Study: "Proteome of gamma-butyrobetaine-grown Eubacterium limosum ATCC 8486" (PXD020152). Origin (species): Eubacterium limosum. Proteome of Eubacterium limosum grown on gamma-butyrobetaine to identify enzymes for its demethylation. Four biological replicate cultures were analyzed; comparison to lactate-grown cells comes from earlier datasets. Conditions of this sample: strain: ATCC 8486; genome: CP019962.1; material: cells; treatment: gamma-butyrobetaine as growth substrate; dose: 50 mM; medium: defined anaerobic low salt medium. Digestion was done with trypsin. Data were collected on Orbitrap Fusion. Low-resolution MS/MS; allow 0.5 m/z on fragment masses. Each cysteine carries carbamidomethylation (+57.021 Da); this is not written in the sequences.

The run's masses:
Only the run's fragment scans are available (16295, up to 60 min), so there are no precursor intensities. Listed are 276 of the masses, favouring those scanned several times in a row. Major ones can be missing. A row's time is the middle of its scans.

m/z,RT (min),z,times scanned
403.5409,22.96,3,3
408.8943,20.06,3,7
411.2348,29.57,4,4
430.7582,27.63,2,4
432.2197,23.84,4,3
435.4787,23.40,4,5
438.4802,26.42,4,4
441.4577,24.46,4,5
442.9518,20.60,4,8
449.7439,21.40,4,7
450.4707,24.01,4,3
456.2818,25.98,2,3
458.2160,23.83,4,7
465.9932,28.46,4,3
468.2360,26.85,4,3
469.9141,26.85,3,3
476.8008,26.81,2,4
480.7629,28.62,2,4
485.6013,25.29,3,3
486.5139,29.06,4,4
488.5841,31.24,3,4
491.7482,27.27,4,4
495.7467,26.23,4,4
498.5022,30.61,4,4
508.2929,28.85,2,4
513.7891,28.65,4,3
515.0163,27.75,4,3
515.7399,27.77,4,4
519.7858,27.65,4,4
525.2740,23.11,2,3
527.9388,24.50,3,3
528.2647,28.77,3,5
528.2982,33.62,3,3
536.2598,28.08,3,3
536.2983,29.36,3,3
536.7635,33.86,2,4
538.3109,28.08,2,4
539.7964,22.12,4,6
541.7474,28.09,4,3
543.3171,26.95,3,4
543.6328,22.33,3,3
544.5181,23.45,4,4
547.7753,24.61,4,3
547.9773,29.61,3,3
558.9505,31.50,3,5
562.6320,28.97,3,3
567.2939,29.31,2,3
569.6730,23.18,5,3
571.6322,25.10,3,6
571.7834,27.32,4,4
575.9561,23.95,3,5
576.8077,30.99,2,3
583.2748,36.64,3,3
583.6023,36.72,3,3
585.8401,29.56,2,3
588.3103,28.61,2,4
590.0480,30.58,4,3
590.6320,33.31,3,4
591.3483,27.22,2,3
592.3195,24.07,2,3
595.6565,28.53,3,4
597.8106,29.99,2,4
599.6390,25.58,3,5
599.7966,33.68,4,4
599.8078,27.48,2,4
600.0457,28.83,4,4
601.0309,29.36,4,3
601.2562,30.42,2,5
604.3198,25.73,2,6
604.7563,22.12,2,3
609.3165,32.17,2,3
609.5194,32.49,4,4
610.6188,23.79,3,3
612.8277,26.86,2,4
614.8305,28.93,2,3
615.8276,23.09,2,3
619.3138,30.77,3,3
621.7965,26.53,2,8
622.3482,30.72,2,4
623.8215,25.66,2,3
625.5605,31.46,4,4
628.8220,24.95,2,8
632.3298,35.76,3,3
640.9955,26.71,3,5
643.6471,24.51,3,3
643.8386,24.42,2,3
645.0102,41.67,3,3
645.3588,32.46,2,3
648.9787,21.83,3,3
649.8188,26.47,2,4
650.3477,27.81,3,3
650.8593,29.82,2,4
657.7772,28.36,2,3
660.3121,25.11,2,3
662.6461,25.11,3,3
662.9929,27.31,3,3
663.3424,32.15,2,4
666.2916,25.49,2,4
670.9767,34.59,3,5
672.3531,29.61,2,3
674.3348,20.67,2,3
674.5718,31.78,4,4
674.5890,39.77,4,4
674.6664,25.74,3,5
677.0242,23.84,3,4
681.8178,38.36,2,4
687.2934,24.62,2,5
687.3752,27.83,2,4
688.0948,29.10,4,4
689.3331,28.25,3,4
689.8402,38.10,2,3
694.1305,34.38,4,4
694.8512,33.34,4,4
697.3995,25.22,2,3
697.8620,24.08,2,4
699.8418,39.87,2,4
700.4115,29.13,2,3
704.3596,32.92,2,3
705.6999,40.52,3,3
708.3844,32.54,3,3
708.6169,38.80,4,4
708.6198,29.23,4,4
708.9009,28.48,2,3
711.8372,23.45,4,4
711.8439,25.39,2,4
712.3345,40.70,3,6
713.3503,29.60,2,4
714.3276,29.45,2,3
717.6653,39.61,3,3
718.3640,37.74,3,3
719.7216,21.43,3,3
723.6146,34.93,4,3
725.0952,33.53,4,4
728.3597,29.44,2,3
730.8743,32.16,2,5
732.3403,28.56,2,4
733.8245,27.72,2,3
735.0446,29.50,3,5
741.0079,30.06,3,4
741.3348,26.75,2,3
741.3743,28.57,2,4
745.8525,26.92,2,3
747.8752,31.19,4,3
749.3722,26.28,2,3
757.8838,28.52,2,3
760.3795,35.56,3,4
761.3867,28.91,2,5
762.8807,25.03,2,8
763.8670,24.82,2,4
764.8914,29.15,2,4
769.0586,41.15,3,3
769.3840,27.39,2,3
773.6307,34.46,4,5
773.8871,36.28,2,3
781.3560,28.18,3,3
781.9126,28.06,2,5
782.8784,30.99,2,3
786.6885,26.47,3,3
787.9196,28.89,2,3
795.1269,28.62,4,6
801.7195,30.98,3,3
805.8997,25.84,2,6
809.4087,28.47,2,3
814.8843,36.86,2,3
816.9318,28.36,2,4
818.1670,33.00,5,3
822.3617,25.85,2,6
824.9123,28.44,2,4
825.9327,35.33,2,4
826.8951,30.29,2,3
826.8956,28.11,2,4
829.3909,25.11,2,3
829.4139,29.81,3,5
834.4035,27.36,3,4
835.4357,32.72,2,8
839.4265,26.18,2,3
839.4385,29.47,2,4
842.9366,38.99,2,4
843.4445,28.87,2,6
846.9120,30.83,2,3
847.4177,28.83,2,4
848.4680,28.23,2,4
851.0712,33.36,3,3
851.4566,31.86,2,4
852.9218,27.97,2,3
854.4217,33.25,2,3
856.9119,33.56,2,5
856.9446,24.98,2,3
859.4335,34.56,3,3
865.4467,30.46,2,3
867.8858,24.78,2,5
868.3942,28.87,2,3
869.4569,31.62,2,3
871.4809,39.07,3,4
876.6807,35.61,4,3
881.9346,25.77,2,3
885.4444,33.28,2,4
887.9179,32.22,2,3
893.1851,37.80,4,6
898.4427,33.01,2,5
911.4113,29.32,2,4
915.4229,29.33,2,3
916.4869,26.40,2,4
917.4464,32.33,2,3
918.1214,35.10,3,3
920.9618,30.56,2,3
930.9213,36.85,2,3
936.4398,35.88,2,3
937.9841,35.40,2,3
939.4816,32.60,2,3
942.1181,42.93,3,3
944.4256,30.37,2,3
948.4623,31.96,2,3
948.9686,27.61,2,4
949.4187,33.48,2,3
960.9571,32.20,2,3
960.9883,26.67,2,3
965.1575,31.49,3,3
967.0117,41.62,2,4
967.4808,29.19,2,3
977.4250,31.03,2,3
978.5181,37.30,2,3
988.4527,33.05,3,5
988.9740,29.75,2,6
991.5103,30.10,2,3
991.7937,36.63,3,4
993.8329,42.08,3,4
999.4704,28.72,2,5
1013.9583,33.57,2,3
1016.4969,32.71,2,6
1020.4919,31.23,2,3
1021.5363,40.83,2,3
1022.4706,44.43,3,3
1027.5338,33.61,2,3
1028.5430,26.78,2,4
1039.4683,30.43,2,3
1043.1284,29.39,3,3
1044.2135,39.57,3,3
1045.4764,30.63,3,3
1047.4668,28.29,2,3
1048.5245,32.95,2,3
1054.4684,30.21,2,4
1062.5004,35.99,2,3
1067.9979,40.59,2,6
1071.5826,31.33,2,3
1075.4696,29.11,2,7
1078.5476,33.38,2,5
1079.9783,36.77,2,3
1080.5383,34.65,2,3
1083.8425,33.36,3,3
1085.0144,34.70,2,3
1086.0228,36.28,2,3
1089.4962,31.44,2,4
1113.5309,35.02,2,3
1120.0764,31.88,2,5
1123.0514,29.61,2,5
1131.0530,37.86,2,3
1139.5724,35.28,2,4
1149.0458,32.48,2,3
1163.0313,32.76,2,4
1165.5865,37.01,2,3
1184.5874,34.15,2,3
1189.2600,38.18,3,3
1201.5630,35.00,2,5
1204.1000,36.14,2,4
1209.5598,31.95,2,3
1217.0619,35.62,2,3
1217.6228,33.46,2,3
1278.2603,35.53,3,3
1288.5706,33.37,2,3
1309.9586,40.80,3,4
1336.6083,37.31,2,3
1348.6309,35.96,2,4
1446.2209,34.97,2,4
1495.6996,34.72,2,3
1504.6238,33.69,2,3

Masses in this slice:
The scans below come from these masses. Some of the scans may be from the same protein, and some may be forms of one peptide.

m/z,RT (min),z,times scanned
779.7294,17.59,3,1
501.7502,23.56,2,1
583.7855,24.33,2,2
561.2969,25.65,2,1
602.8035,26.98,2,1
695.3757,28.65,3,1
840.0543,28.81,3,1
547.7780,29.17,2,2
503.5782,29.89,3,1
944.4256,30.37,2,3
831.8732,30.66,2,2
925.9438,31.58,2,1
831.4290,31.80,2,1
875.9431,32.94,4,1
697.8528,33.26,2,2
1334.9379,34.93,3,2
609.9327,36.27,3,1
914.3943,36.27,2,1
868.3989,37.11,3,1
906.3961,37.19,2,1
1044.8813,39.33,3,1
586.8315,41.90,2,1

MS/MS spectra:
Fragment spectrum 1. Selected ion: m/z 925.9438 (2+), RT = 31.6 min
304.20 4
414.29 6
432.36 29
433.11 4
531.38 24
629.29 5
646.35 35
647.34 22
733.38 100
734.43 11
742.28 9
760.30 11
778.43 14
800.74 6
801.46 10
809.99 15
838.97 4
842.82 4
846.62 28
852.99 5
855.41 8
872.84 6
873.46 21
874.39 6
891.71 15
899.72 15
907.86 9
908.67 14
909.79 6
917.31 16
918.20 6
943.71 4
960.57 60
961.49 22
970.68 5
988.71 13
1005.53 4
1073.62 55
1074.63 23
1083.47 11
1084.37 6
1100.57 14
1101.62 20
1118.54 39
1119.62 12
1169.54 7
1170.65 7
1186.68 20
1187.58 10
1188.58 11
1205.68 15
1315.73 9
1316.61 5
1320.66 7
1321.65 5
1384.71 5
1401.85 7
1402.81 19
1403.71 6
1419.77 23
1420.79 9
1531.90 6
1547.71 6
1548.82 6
Peptide candidates:
* TMSTDEILNLSDVQER (very strong, 99%)
Explained peaks: y2 (304.20) | y3-H2O (414.29) | y3 (432.36) | y4 (531.38) | y5-NH3 (629.29) | y5 (646.35) | y6 (733.38) | y6 13C (734.43) | b7-H2O (760.30) | b7 (778.43) | y14++ (809.99) | y7 (846.62) | b8-H2O (873.46) | b8-H2O 13C (874.39) | b8 (891.71) | prec-H2O++ (917.31) | y8-NH3 (943.71) | y8 (960.57) | y8 13C (961.49) | b9 (1005.53) | y9 (1073.62) | y9 13C (1074.63) | b10-H2O (1100.57) | b10-NH3 (1101.62) | b10 (1118.54) | b10 13C (1119.62) | y10 (1186.68) | b11-NH3 (1188.58) | b11 (1205.68) | y11 (1315.73) | y11 13C (1316.61) | b12 (1320.66) | b12 13C (1321.65) | b13-H2O (1401.85) | b13-NH3 (1402.81) | b13-NH3 13C (1403.71) | b13 (1419.77) | b13 13C (1420.79) | y13 (1531.90) | b14 (1547.71) | b14 13C (1548.82)

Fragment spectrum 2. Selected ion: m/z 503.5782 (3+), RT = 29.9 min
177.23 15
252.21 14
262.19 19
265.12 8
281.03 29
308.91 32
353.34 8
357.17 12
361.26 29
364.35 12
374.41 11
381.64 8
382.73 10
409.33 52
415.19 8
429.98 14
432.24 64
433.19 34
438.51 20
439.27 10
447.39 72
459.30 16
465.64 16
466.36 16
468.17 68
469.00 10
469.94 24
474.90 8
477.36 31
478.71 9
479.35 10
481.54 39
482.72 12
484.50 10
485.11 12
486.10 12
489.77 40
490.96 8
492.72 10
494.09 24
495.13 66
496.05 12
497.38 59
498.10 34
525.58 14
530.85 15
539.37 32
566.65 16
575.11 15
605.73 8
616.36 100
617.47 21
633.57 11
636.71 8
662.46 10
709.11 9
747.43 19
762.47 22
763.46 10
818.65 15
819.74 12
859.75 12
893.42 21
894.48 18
Peptide candidates:
* FSHFNEMLAAVDK (very strong, 99%)
Explained peaks: y5++ (252.21) | y2 (262.19) | y6++ (308.91) | y3 (361.26) | y7++ (374.41) | b6++ (381.64) | y4-NH3 (415.19) | y4 (432.24) | b7++ (447.39) | b9++ (539.37) | y6 (616.36) | y6 13C (617.47) | y7 (747.43) | b7 (893.42)

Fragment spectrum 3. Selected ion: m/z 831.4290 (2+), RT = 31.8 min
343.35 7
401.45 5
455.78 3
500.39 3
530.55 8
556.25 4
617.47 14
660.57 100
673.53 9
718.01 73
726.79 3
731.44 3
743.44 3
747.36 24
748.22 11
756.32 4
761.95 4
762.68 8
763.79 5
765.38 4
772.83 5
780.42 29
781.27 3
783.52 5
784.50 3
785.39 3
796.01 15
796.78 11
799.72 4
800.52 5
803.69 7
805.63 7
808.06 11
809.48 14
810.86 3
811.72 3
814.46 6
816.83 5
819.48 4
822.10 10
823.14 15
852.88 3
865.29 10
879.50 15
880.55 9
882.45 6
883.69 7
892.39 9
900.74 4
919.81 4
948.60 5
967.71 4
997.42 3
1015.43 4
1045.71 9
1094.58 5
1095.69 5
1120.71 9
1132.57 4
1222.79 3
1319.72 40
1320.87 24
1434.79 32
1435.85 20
Peptide candidates:
* NIDPQSQVYSELLR (very strong, 99%)
Explained peaks: b3 (343.35) | y3 (401.45) | y4 (530.55) | y5 (617.47) | y11++ (660.57) | y12++ (718.01) | b7-H2O (765.38) | y6 (780.42) | y6 13C (781.27) | b7 (783.52) | b8-NH3 (865.29) | y7 (879.50) | y7 13C (880.55) | b8 (882.45) | b9 (1045.71) | y9 (1094.58) | b10 (1132.57) | y10 (1222.79) | y11 (1319.72) | y11 13C (1320.87) | y12 (1434.79) | y12 13C (1435.85)

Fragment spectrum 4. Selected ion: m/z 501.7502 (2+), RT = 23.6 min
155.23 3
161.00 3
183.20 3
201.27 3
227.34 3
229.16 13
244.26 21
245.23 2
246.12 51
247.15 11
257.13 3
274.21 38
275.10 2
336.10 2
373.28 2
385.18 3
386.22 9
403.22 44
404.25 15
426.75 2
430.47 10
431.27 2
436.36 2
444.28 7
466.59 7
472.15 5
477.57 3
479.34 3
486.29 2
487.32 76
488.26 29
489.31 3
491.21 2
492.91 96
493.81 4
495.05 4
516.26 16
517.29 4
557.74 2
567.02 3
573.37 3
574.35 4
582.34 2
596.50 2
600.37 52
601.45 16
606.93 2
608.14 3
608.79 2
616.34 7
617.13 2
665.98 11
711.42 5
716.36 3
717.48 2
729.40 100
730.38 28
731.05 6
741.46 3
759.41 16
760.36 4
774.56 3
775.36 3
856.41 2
Peptide candidates:
* CLEIGGEPK (very strong, 99%)
Explained peaks: y2 (244.26) | a2 (246.12) | b2 (274.21) | y3 (373.28) | b3-H2O (385.18) | b3-NH3 (386.22) | b3 (403.22) | b3 13C (404.25) | y4 (430.47) | y4 13C (431.27) | y5 (487.32) | y5 13C (488.26) | prec-H2O++ (492.91) | b4 (516.26) | b4 13C (517.29) | b5 (573.37) | y6-H2O (582.34) | y6 (600.37) | y6 13C (601.45) | y7-H2O (711.42) | y7 (729.40) | y7 13C (730.38) | b7-H2O (741.46) | b7 (759.41) | b7 13C (760.36) | b8 (856.41)

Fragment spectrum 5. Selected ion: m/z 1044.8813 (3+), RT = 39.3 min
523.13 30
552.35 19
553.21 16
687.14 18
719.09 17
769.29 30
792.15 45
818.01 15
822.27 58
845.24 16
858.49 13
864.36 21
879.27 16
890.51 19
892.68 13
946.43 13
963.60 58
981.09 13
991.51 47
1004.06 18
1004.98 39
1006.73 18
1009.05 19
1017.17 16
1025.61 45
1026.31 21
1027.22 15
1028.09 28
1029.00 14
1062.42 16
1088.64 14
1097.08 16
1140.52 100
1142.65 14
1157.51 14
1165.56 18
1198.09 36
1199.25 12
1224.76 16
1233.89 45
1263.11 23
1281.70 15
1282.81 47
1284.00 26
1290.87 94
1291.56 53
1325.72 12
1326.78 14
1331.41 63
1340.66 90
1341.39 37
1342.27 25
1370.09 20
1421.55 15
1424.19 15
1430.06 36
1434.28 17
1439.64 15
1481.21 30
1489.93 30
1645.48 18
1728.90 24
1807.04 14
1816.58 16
Peptide candidates: none found

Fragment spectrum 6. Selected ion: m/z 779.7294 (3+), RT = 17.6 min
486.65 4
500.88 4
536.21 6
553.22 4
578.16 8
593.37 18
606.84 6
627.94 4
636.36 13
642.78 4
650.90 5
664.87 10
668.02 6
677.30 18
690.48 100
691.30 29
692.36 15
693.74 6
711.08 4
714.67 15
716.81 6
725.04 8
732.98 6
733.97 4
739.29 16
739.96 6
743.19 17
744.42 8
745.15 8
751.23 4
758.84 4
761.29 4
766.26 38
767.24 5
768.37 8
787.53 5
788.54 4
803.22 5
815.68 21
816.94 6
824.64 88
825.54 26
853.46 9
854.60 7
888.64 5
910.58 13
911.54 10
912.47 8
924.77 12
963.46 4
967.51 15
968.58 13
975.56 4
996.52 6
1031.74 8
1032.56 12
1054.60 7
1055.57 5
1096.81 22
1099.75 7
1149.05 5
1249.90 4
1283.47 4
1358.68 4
Peptide candidates:
* WKDEAAVTVVLASGGYPGPYEK (very strong, 99%)
Explained peaks: b9++ (500.88) | y5 (593.37) | b11++ (606.84) | y6 (690.48) | y6 13C (691.30) | b14++ (714.67) | b15++ (743.19) | b16-H2O++ (815.68) | b16++ (824.64) | y7 (853.46) | y8 (910.58) | y9 (967.51) | b20++ (1031.74) | y10 (1054.60) | y10 13C (1055.57) | b10 (1099.75)

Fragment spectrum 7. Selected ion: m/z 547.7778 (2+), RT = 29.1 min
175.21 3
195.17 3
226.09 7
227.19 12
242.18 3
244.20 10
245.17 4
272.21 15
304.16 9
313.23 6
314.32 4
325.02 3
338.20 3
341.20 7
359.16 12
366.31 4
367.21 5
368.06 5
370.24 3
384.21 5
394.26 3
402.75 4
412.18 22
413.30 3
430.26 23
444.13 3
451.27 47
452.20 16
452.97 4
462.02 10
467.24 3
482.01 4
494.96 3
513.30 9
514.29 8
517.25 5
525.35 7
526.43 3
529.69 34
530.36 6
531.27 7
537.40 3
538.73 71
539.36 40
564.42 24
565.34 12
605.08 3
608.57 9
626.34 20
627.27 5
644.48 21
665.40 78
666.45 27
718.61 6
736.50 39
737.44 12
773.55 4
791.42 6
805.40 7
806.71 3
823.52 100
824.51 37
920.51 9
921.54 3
Peptide candidates:
* ADDKTIFER (very strong, 99%)
Explained peaks: y1 (175.21) | y2 (304.16) | b4-H2O (412.18) | b4 (430.26) | y3 (451.27) | y3 13C (452.20) | b5-H2O (513.30) | b5 (531.27) | prec-H2O++ (538.73) | y4 (564.42) | y4 13C (565.34) | b6-H2O (626.34) | b6 (644.48) | y5 (665.40) | y5 13C (666.45) | b7 (791.42) | b8 (920.51) | b8 13C (921.54)

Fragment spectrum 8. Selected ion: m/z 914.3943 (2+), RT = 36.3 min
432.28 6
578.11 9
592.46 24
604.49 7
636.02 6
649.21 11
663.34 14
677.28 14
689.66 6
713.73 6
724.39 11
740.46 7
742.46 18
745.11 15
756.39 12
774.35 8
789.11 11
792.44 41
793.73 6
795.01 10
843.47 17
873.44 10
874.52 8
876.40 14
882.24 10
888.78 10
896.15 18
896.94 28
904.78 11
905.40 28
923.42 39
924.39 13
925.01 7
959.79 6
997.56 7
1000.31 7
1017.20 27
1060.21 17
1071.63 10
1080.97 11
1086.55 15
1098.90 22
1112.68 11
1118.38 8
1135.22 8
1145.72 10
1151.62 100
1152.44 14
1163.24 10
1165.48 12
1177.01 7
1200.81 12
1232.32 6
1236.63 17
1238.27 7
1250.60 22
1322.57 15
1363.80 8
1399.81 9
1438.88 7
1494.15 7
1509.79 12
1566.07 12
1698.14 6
Peptide candidates:
* M[Oxidation]DSDLVDIMEACIDGK (very strong, 99%)
Explained peaks: y4 (432.28) | b5 (578.11) | y5 (592.46) | a6 (649.21) | y6 (663.34) | b6 (677.28) | b7-H2O or y7-H2O (774.35) | y7 or b7 (792.44) | y8 (923.42) | y8 13C (924.39) | y10 (1151.62) | y10 13C (1152.44) | b10 (1165.48) | b11 (1236.63) | y11 (1250.60) | y12 (1363.80) | b13 (1509.79)

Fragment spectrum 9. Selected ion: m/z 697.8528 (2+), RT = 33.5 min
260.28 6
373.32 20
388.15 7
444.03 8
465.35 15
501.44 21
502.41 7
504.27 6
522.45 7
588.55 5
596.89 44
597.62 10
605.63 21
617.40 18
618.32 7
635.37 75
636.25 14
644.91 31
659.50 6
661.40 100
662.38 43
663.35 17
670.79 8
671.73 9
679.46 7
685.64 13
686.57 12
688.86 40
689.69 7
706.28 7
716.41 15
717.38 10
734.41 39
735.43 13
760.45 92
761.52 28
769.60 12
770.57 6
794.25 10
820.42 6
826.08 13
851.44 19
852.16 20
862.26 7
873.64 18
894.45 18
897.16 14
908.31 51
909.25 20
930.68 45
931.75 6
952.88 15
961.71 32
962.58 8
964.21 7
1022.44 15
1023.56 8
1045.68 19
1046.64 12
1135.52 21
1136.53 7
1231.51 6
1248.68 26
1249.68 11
Peptide candidates:
* SDFDGLVCGALLK (very strong, 99%)
Explained peaks: y2 (260.28) | y3 (373.32) | b4 (465.35) | y5 (501.44) | y5 13C (502.41) | b5-H2O (504.27) | b5 (522.45) | y11++ (596.89) | b6-H2O (617.40) | b6-H2O 13C (618.32) | b6 (635.37) | b6 13C (636.25) | y6 (661.40) | y6 13C (662.38) | prec-H2O++ (688.86) | b7-H2O (716.41) | b7 (734.41) | b7 13C (735.43) | y7 (760.45) | y7 13C (761.52) | y8 (873.64) | b8 (894.45) | y9 (930.68) | y9 13C (931.75) | b10 (1022.44) | b10 13C (1023.56) | y10 (1045.68) | y10 13C (1046.64) | b11 (1135.52) | b11 13C (1136.53) | b12 (1248.68) | b12 13C (1249.68)

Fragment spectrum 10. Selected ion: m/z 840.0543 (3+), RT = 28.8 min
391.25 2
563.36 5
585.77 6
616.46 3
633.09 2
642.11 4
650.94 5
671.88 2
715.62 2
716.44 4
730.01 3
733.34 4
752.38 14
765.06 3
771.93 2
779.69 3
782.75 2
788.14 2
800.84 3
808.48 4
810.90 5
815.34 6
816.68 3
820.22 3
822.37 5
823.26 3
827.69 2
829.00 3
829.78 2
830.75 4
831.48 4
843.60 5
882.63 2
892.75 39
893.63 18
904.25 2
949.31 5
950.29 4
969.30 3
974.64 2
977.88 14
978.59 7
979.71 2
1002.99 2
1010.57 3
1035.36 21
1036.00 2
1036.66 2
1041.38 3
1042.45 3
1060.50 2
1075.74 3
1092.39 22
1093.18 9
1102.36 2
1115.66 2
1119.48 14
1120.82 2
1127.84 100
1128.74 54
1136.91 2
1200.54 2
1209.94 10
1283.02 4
Peptide candidates: no reliable match

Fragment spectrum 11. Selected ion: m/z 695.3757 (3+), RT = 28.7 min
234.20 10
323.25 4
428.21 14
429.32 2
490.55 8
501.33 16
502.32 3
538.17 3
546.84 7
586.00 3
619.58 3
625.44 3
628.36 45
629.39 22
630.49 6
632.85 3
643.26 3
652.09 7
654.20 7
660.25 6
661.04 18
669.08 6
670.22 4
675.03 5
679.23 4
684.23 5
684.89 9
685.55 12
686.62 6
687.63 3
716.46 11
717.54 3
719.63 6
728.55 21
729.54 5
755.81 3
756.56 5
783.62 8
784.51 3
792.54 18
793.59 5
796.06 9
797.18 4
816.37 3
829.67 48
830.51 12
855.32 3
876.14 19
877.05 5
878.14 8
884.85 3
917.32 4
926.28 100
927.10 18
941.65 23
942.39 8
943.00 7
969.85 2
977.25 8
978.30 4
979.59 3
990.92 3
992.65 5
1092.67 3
Peptide candidates:
* HGTITQAAQALYISQPAVSK (strong, 90%)
Explained peaks: y2 (234.20) | y5 (501.33) | y5 13C (502.32) | b11++ (546.84) | b12++ (628.36) | y6 (629.39) | y6 13C (630.49) | b13++ (684.89) | y7 (716.46) | y7 13C (717.54) | b14++ (728.55) | b15++ (792.54) | y8 or y16-H2O++ (829.67) | b18++ (926.28) | b10 (979.59) | y9 (992.65) | b11 (1092.67)

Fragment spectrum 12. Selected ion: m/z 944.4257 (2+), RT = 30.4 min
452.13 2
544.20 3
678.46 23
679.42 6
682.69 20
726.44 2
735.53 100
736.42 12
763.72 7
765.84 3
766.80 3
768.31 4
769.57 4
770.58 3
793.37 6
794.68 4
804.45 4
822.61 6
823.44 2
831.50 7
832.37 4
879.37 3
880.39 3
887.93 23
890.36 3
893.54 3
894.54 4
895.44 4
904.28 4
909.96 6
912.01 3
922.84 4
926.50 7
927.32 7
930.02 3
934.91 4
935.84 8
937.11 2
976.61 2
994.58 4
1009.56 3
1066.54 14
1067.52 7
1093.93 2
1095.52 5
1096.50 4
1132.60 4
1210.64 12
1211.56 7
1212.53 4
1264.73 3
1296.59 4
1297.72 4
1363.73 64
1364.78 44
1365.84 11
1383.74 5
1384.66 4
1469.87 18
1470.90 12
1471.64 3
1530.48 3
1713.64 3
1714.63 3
Peptide candidates:
* IIMFSTEGDTDPENYR (very strong, 99%)
Explained peaks: y3 (452.13) | y5 (678.46) | y5 13C (679.42) | y6 (793.37) | b7-H2O (804.45) | y14++ (831.50) | y15++ (887.93) | y7 (894.54) | b9-H2O (976.61) | b9 (994.58) | y8 (1009.56) | y9 (1066.54) | y9 13C (1067.52) | b10 (1095.52) | b10 13C (1096.50) | b11 (1210.64) | b11 13C (1211.56) | y11 (1296.59) | y12 (1383.74) | y12 13C (1384.66) | b15 (1713.64) | b15 13C (1714.63)

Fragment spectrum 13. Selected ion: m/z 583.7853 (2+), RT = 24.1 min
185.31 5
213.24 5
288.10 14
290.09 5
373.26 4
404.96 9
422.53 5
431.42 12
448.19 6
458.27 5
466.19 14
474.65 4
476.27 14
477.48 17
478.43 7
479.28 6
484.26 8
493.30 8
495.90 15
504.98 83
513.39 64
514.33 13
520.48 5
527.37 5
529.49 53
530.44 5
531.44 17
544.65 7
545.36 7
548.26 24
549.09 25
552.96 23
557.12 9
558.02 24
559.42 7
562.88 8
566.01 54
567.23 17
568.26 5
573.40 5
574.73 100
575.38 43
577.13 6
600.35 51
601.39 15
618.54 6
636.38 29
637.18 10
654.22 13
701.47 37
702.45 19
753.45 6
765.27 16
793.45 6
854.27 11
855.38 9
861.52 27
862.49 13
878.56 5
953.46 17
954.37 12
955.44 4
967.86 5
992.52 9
Peptide candidates:
* GTFCTSPQIR (very strong, 99%)
Explained peaks: y2 or b3-H2O (288.10) | y7++ (431.42) | b4-H2O (448.19) | b4 (466.19) | y8++ (504.98) | y4 (513.39) | y4 13C (514.33) | b5-H2O (549.09) | prec-H2O++ (574.73) | y5 (600.35) | y5 13C (601.39) | b6-H2O (636.38) | b6 (654.22) | y6 (701.47) | y6 13C (702.45) | y7 (861.52) | y7 13C (862.49) | b9 (992.52)

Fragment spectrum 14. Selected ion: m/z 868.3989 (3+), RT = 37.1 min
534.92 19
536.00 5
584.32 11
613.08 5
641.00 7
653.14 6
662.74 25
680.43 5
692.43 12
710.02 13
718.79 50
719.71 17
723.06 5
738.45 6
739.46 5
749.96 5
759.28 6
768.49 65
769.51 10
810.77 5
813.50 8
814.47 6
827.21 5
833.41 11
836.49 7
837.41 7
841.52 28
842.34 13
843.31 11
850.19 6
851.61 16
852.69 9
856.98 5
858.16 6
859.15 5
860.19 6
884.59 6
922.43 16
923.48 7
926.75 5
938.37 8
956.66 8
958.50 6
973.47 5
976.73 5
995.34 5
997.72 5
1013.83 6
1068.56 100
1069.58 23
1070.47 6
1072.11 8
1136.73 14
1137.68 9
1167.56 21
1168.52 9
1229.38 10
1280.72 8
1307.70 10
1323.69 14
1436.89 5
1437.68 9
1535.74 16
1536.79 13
Peptide candidates:
* EASMLCFVDGNVIVPMESAQDYK (weak, 60%)
* none of these (weak, 40%)
Explained peaks: y9++ (534.92) | y10++ (584.32) | b11++ (613.08) | y11++ (641.00) | b12++ (662.74) | b6 (692.43) | b13-H2O++ (710.02) | b13++ (718.79) | y13-H2O++ (738.45) | b14++ (768.49) | y15++ (833.41) | b8 or b17-H2O++ (938.37) | y17++ (956.66) | y9 (1068.56) | y9 13C (1069.58) | y10 (1167.56) | y10 13C (1168.52) | b22++ or y22-NH3++ (1229.38) | y11 (1280.72) | b12 (1323.69) | b14 (1535.74) | b14 13C (1536.79)

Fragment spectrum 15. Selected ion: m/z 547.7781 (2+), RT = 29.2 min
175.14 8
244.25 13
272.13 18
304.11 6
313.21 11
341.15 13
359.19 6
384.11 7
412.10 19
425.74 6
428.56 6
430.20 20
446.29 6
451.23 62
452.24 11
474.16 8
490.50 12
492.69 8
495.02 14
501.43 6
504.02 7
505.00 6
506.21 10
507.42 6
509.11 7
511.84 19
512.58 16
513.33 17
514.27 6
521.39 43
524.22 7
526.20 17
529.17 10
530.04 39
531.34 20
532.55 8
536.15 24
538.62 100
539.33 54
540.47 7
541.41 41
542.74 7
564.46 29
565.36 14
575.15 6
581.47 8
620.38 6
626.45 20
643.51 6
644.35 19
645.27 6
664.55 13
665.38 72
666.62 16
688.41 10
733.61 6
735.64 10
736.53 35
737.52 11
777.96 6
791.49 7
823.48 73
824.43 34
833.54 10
Same precursor as scan 7 and at about the same time. The peaks in common include that scan's b5, b6, b7, y1, y2, y3, y4 and y5.
Peptide candidates:
* ADDKTIFER (very strong, 99%)
Explained peaks: y1 (175.14) | y2 (304.11) | b4 (430.20) | y3 (451.23) | y3 13C (452.24) | b5-H2O (513.33) | b5 (531.34) | prec-H2O++ (538.62) | y4 (564.46) | y4 13C (565.36) | b6 (644.35) | b6 13C (645.27) | y5 (665.38) | b7 (791.49)

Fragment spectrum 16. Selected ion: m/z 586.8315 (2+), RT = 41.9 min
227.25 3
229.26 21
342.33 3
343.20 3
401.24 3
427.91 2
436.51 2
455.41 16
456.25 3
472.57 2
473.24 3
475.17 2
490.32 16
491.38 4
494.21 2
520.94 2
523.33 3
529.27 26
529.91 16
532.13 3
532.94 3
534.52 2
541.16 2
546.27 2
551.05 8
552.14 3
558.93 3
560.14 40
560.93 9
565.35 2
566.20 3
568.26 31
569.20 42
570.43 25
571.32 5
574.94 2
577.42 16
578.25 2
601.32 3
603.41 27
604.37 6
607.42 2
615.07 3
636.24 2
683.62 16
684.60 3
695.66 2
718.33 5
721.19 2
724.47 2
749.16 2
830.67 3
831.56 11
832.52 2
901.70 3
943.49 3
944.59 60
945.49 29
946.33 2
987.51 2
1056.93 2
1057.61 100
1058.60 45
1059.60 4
Peptide candidates:
* AAEAFLDIILP (very strong, 99%)
Explained peaks: y2 (229.26) | y3 (342.33) | b4 (343.20) | y4 (455.41) | y4 13C (456.25) | b5 (490.32) | b5 13C (491.38) | y5 (570.43) | y5 13C (571.32) | b6 (603.41) | b6 13C (604.37) | y6 (683.62) | y6 13C (684.60) | b7 (718.33) | y7 (830.67) | b8 (831.56) | b8 13C (832.52) | y8 (901.70) | b9 (944.59) | b9 13C (945.49) | b10 (1057.61) | b10 13C (1058.60)

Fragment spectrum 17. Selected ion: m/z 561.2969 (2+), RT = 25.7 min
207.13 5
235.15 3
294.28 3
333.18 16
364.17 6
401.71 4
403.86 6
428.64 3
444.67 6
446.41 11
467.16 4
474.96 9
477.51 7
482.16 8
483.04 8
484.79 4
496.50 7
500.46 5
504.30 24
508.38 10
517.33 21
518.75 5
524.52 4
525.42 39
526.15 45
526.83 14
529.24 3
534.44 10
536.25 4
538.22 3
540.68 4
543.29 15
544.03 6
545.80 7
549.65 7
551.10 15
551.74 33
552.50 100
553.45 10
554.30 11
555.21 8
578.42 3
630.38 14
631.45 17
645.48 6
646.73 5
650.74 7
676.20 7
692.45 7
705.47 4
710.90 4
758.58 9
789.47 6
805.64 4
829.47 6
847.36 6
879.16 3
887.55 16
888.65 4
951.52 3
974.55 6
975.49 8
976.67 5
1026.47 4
Peptide candidates:
* AYEQLALGEK (very strong, 99%)
Explained peaks: a2 (207.13) | b2 (235.15) | y3 (333.18) | b3 (364.17) | y4 (446.41) | y5 (517.33) | y9++ (526.15) | prec-H2O++ (552.50) | y6 (630.38) | y7 (758.58) | b7 (789.47) | b8-NH3 (829.47) | y8 (887.55) | y8 13C (888.65) | b9 (975.49) | b9 13C (976.67)

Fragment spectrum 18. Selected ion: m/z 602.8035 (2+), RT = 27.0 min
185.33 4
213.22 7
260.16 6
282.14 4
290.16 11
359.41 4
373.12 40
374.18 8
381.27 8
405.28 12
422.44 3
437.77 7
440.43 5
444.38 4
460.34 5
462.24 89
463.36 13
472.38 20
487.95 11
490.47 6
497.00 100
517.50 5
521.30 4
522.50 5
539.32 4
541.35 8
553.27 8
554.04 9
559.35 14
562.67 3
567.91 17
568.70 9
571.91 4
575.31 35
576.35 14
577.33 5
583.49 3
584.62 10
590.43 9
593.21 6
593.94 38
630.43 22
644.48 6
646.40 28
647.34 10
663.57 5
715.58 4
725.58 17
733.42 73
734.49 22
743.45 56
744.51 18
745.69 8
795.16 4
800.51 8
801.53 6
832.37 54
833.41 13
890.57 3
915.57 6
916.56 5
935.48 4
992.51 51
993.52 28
Peptide candidates:
* VLCVSALGDDR (very strong, 99%)
Explained peaks: a2 (185.33) | b2 (213.22) | y2 (290.16) | b3 (373.12) | b3 13C (374.18) | y3 (405.28) | y4 (462.24) | y4 13C (463.36) | b4 (472.38) | y9-H2O++ (487.95) | y9++ (497.00) | b5-H2O (541.35) | b5 (559.35) | y5 (575.31) | y5 13C (576.35) | prec-H2O++ (593.94) | b6 (630.43) | y6 (646.40) | y6 13C (647.34) | y7 (733.42) | y7 13C (734.49) | b7 (743.45) | b7 13C (744.51) | b8 (800.51) | y8 (832.37) | y8 13C (833.41) | b9 (915.57) | y9 (992.51) | y9 13C (993.52)

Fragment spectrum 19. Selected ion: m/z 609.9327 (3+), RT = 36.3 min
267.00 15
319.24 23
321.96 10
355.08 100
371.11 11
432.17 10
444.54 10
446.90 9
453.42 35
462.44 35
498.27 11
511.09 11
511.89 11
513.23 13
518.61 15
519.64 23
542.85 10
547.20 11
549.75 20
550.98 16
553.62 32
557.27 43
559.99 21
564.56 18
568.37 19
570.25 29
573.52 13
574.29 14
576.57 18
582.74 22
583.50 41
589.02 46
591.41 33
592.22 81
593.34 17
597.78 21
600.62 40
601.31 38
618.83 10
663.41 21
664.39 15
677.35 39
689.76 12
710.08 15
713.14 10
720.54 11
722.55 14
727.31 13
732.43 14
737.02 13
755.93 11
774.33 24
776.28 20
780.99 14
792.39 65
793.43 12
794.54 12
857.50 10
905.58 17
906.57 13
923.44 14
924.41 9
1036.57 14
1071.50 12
The same neutral mass as scan 8, in a different charge state and at about the same time. Recurring here: scan 8's b6, y4, y5, y6 and y8.
Peptide candidates:
* M[Oxidation]DSDLVDIMEACIDGK (very strong, 99%)
Explained peaks: y3 (319.24) | y4 (432.17) | b8++ (453.42) | y8++ (462.44) | y5-H2O or b10-H2O++ (574.29) | y10++ (576.57) | b10++ (583.50) | y5 (592.22) | y5 13C (593.34) | b11++ (618.83) | y6 (663.41) | b6 (677.35) | y7 or b7 (792.39) | y8 (923.44) | y8 13C (924.41) | y9 or b9 (1036.57)

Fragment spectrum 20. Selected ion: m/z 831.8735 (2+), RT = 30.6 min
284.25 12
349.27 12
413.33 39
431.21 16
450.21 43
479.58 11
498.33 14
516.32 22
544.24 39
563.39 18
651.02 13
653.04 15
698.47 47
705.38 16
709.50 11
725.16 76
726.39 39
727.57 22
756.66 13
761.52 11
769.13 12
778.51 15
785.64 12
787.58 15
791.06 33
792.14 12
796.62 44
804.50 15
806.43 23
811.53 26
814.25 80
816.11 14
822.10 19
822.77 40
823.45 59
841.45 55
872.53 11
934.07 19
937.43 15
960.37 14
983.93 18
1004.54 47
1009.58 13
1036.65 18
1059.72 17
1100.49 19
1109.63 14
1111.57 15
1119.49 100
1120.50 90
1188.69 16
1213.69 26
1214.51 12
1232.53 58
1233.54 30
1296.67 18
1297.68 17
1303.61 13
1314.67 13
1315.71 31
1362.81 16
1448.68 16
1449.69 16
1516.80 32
Peptide candidates:
* DVSELDYDYLTSDK (very strong, 99%)
Explained peaks: b3-H2O (284.25) | y3 (349.27) | b4-H2O (413.33) | b4 (431.21) | y4 (450.21) | a5 (516.32) | b5 (544.24) | y5 (563.39) | y12++ (725.16) | b7-H2O (804.50) | prec-H2O++ (822.77) | y7 (841.45) | b8 (937.43) | y8 (1004.54) | b9 (1100.49) | y9 (1119.49) | y9 13C (1120.50) | b10 (1213.69) | b10 13C (1214.51) | y10 (1232.53) | y10 13C (1233.54) | b11-H2O (1296.67) | b11-H2O 13C (1297.68) | b11 (1314.67) | y12 (1448.68) | y12 13C (1449.69) | b13 (1516.80)

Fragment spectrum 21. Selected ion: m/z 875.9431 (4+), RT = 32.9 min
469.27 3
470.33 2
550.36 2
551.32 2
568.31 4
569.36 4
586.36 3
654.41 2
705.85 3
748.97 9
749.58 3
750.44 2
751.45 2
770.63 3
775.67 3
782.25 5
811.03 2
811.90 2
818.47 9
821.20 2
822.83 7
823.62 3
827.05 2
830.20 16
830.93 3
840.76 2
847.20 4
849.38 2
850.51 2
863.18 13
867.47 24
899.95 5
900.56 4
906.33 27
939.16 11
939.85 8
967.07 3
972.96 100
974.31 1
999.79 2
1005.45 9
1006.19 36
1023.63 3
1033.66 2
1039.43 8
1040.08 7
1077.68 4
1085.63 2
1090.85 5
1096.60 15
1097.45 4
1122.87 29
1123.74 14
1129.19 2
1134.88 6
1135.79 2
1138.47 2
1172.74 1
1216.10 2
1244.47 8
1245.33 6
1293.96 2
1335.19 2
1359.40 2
Peptide candidates:
* VDGNTVTVEVGSVPHPMLEEHHIAWIYLETK (strong, 95%)
Explained peaks: b5-H2O (469.27) | b6-H2O (568.31) | b6 (586.36) | y11++ (705.85) | y18+++ (748.97) | y12++ (770.63) | y21+++ (830.20) | y22+++ (863.18) | y24+++ (939.16) | y16++ or y8-H2O (1005.45) | y8 (1023.63) | y29+++ (1096.60) | y18++ (1122.87)

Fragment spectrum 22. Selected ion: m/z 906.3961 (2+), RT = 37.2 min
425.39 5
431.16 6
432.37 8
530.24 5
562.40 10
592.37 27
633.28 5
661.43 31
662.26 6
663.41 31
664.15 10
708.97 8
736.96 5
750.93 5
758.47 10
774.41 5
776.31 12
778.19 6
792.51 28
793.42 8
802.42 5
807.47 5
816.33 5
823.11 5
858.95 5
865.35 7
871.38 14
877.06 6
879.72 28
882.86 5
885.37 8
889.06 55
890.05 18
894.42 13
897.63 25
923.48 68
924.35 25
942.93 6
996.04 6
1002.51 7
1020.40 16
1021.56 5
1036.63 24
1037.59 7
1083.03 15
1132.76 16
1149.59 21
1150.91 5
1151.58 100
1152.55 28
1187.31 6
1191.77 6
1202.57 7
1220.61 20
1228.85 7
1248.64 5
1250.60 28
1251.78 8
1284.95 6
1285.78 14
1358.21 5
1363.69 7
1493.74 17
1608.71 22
Compared with scan 8, the neutral mass is about 16.00 Da lighter. The peaks in common include that scan's y4, y5, y6, y8, y10, y11 and y12. Shifted by that mass: that scan's b5 to 562.40, b6 to 661.43, b10 to 1149.59, b11 to 1220.61, b13 to 1493.74.
Peptide candidates:
* MDSDLVDIMEACIDGK (very strong, 99%)
Explained peaks: b4-H2O (431.16) | y4 (432.37) | b5 (562.40) | y5 (592.37) | a6 (633.28) | b6 (661.43) | b6 13C (662.26) | y6 (663.41) | b7-H2O (758.47) | b7 (776.31) | y7 (792.51) | y7 13C (793.42) | b8-H2O (871.38) | prec-H2O++ (897.63) | y8 (923.48) | y8 13C (924.35) | b9-H2O (1002.51) | b9 (1020.40) | b9 13C (1021.56) | y9 (1036.63) | y9 13C (1037.59) | b10 (1149.59) | y10 (1151.58) | y10 13C (1152.55) | b11-H2O (1202.57) | b11 (1220.61) | y11 (1250.60) | y11 13C (1251.78) | y12 (1363.69) | b13 (1493.74) | b14 (1608.71)

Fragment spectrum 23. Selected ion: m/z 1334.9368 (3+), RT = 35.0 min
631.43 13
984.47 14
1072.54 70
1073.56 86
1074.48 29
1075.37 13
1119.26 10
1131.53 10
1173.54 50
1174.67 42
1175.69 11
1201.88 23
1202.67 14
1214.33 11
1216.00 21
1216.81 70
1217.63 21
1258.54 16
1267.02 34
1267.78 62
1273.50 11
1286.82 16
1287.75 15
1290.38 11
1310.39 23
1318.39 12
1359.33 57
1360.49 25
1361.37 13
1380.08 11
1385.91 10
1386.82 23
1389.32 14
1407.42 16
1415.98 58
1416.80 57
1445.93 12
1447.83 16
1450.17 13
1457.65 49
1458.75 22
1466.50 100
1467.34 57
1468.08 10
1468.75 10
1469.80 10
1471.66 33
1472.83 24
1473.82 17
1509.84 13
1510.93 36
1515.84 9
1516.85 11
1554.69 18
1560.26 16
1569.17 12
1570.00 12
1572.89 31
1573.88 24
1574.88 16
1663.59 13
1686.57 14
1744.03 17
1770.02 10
Peptide candidates:
* HCGNIFGVVEDSGVTPVCCGDPMEVLTPNTVDAAQEK (strong, 90%)
Explained peaks: b9 (984.47) | y10 (1072.54) | b20++ (1073.56) | y11 (1173.54) | y11 13C (1174.67) | y22++ (1216.00) | y23++ (1267.02) | y12 (1286.82) | y12 13C (1287.75) | b25++ (1359.33) | y13 (1385.91) | b26++ (1415.98) | y27++ (1445.93) | b27++ (1466.50) | b14 (1471.66) | b14 13C (1472.83) | b15-H2O (1554.69) | b15 (1572.89) | b15 13C (1573.88)

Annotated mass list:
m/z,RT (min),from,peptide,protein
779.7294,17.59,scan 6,WKDEAAVTVVLASGGYPGPYEK,purD
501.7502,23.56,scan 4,CLEIGGEPK,Desulfoferrodoxin (A0AAC9QT20)
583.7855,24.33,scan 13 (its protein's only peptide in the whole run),GTFCTSPQIR,Aquaporin (A0AAC9QZ46) (rests on one peptide)
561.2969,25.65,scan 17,AYEQLALGEK,LysR family transcriptional regulator (A0AAC9QRI7)
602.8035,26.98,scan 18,VLCVSALGDDR,purD
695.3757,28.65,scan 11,HGTITQAAQALYISQPAVSK,LysR family transcriptional regulator (A0AAC9QRI7)
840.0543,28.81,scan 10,unknown,-
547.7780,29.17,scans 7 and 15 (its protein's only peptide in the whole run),ADDKTIFER,Uncharacterized protein (A0A6N3HA81) (rests on one peptide)
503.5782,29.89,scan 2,FSHFNEMLAAVDK,Exopolyphosphatase (A0AAC9QYN0)
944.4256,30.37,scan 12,IIMFSTEGDTDPENYR,dpaL
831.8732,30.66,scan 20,DVSELDYDYLTSDK,dpaL
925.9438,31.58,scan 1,TMSTDEILNLSDVQER,Exopolyphosphatase (A0AAC9QYN0)
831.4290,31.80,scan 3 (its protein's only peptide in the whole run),NIDPQSQVYSELLR,"Vitamin B12 dependent methionine synthase, activation domain (A0AAC9QXA6) (rests on one peptide)"
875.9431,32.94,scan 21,VDGNTVTVEVGSVPHPMLEEHHIAWIYLETK,Desulfoferrodoxin (A0AAC9QT20)
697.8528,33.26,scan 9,SDFDGLVCGALLK,Exopolyphosphatase (A0AAC9QYN0)
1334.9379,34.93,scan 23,HCGNIFGVVEDSGVTPVCCGDPMEVLTPNTVDAAQEK,Desulfoferrodoxin (A0AAC9QT20)
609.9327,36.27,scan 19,M[Oxidation]DSDLVDIMEACIDGK,purD
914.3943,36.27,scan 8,M[Oxidation]DSDLVDIMEACIDGK,purD
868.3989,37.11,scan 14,EASMLCFVDGNVIVPMESAQDYK (uncertain),"purD, if the peptide is right"
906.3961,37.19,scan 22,MDSDLVDIMEACIDGK,purD
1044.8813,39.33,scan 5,unknown,-
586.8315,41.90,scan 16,AAEAFLDIILP,LysR family transcriptional regulator (A0AAC9QRI7)

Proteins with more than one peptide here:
- Scans 1, 2 and 9: 3 peptides of Exopolyphosphatase (B2M23_20365, A0AAC9QYN0). These scans cover residues 7-19, 101-113 and 166-181 of its 303 residues.
- Scans 4, 21 and 23: 3 peptides of Desulfoferrodoxin (B2M23_07390, A0AAC9QT20). These scans cover residues 12-48, 55-85 and 92-100 of its 128 residues.
- Scans 6, 8, 18, 19 and 22: 3 peptides of Phosphoribosylamine--glycine ligase (purD, A0AAC9W3Q1). These scans cover residues 301-316, 324-345 and 379-389 of its 418 residues. Scan 14 may belong here too.
- Scans 11, 16 and 17: 3 peptides of LysR family transcriptional regulator (B2M23_02170, A0AAC9QRI7). These scans cover residues 17-36, 73-82 and 284-294 of its 294 residues.
- Scans 12 and 20: 2 peptides of Diaminopropionate ammonia-lyase (dpaL, A0ABT5UMM7). These scans cover residues 94-107 and 377-392 of its 403 residues.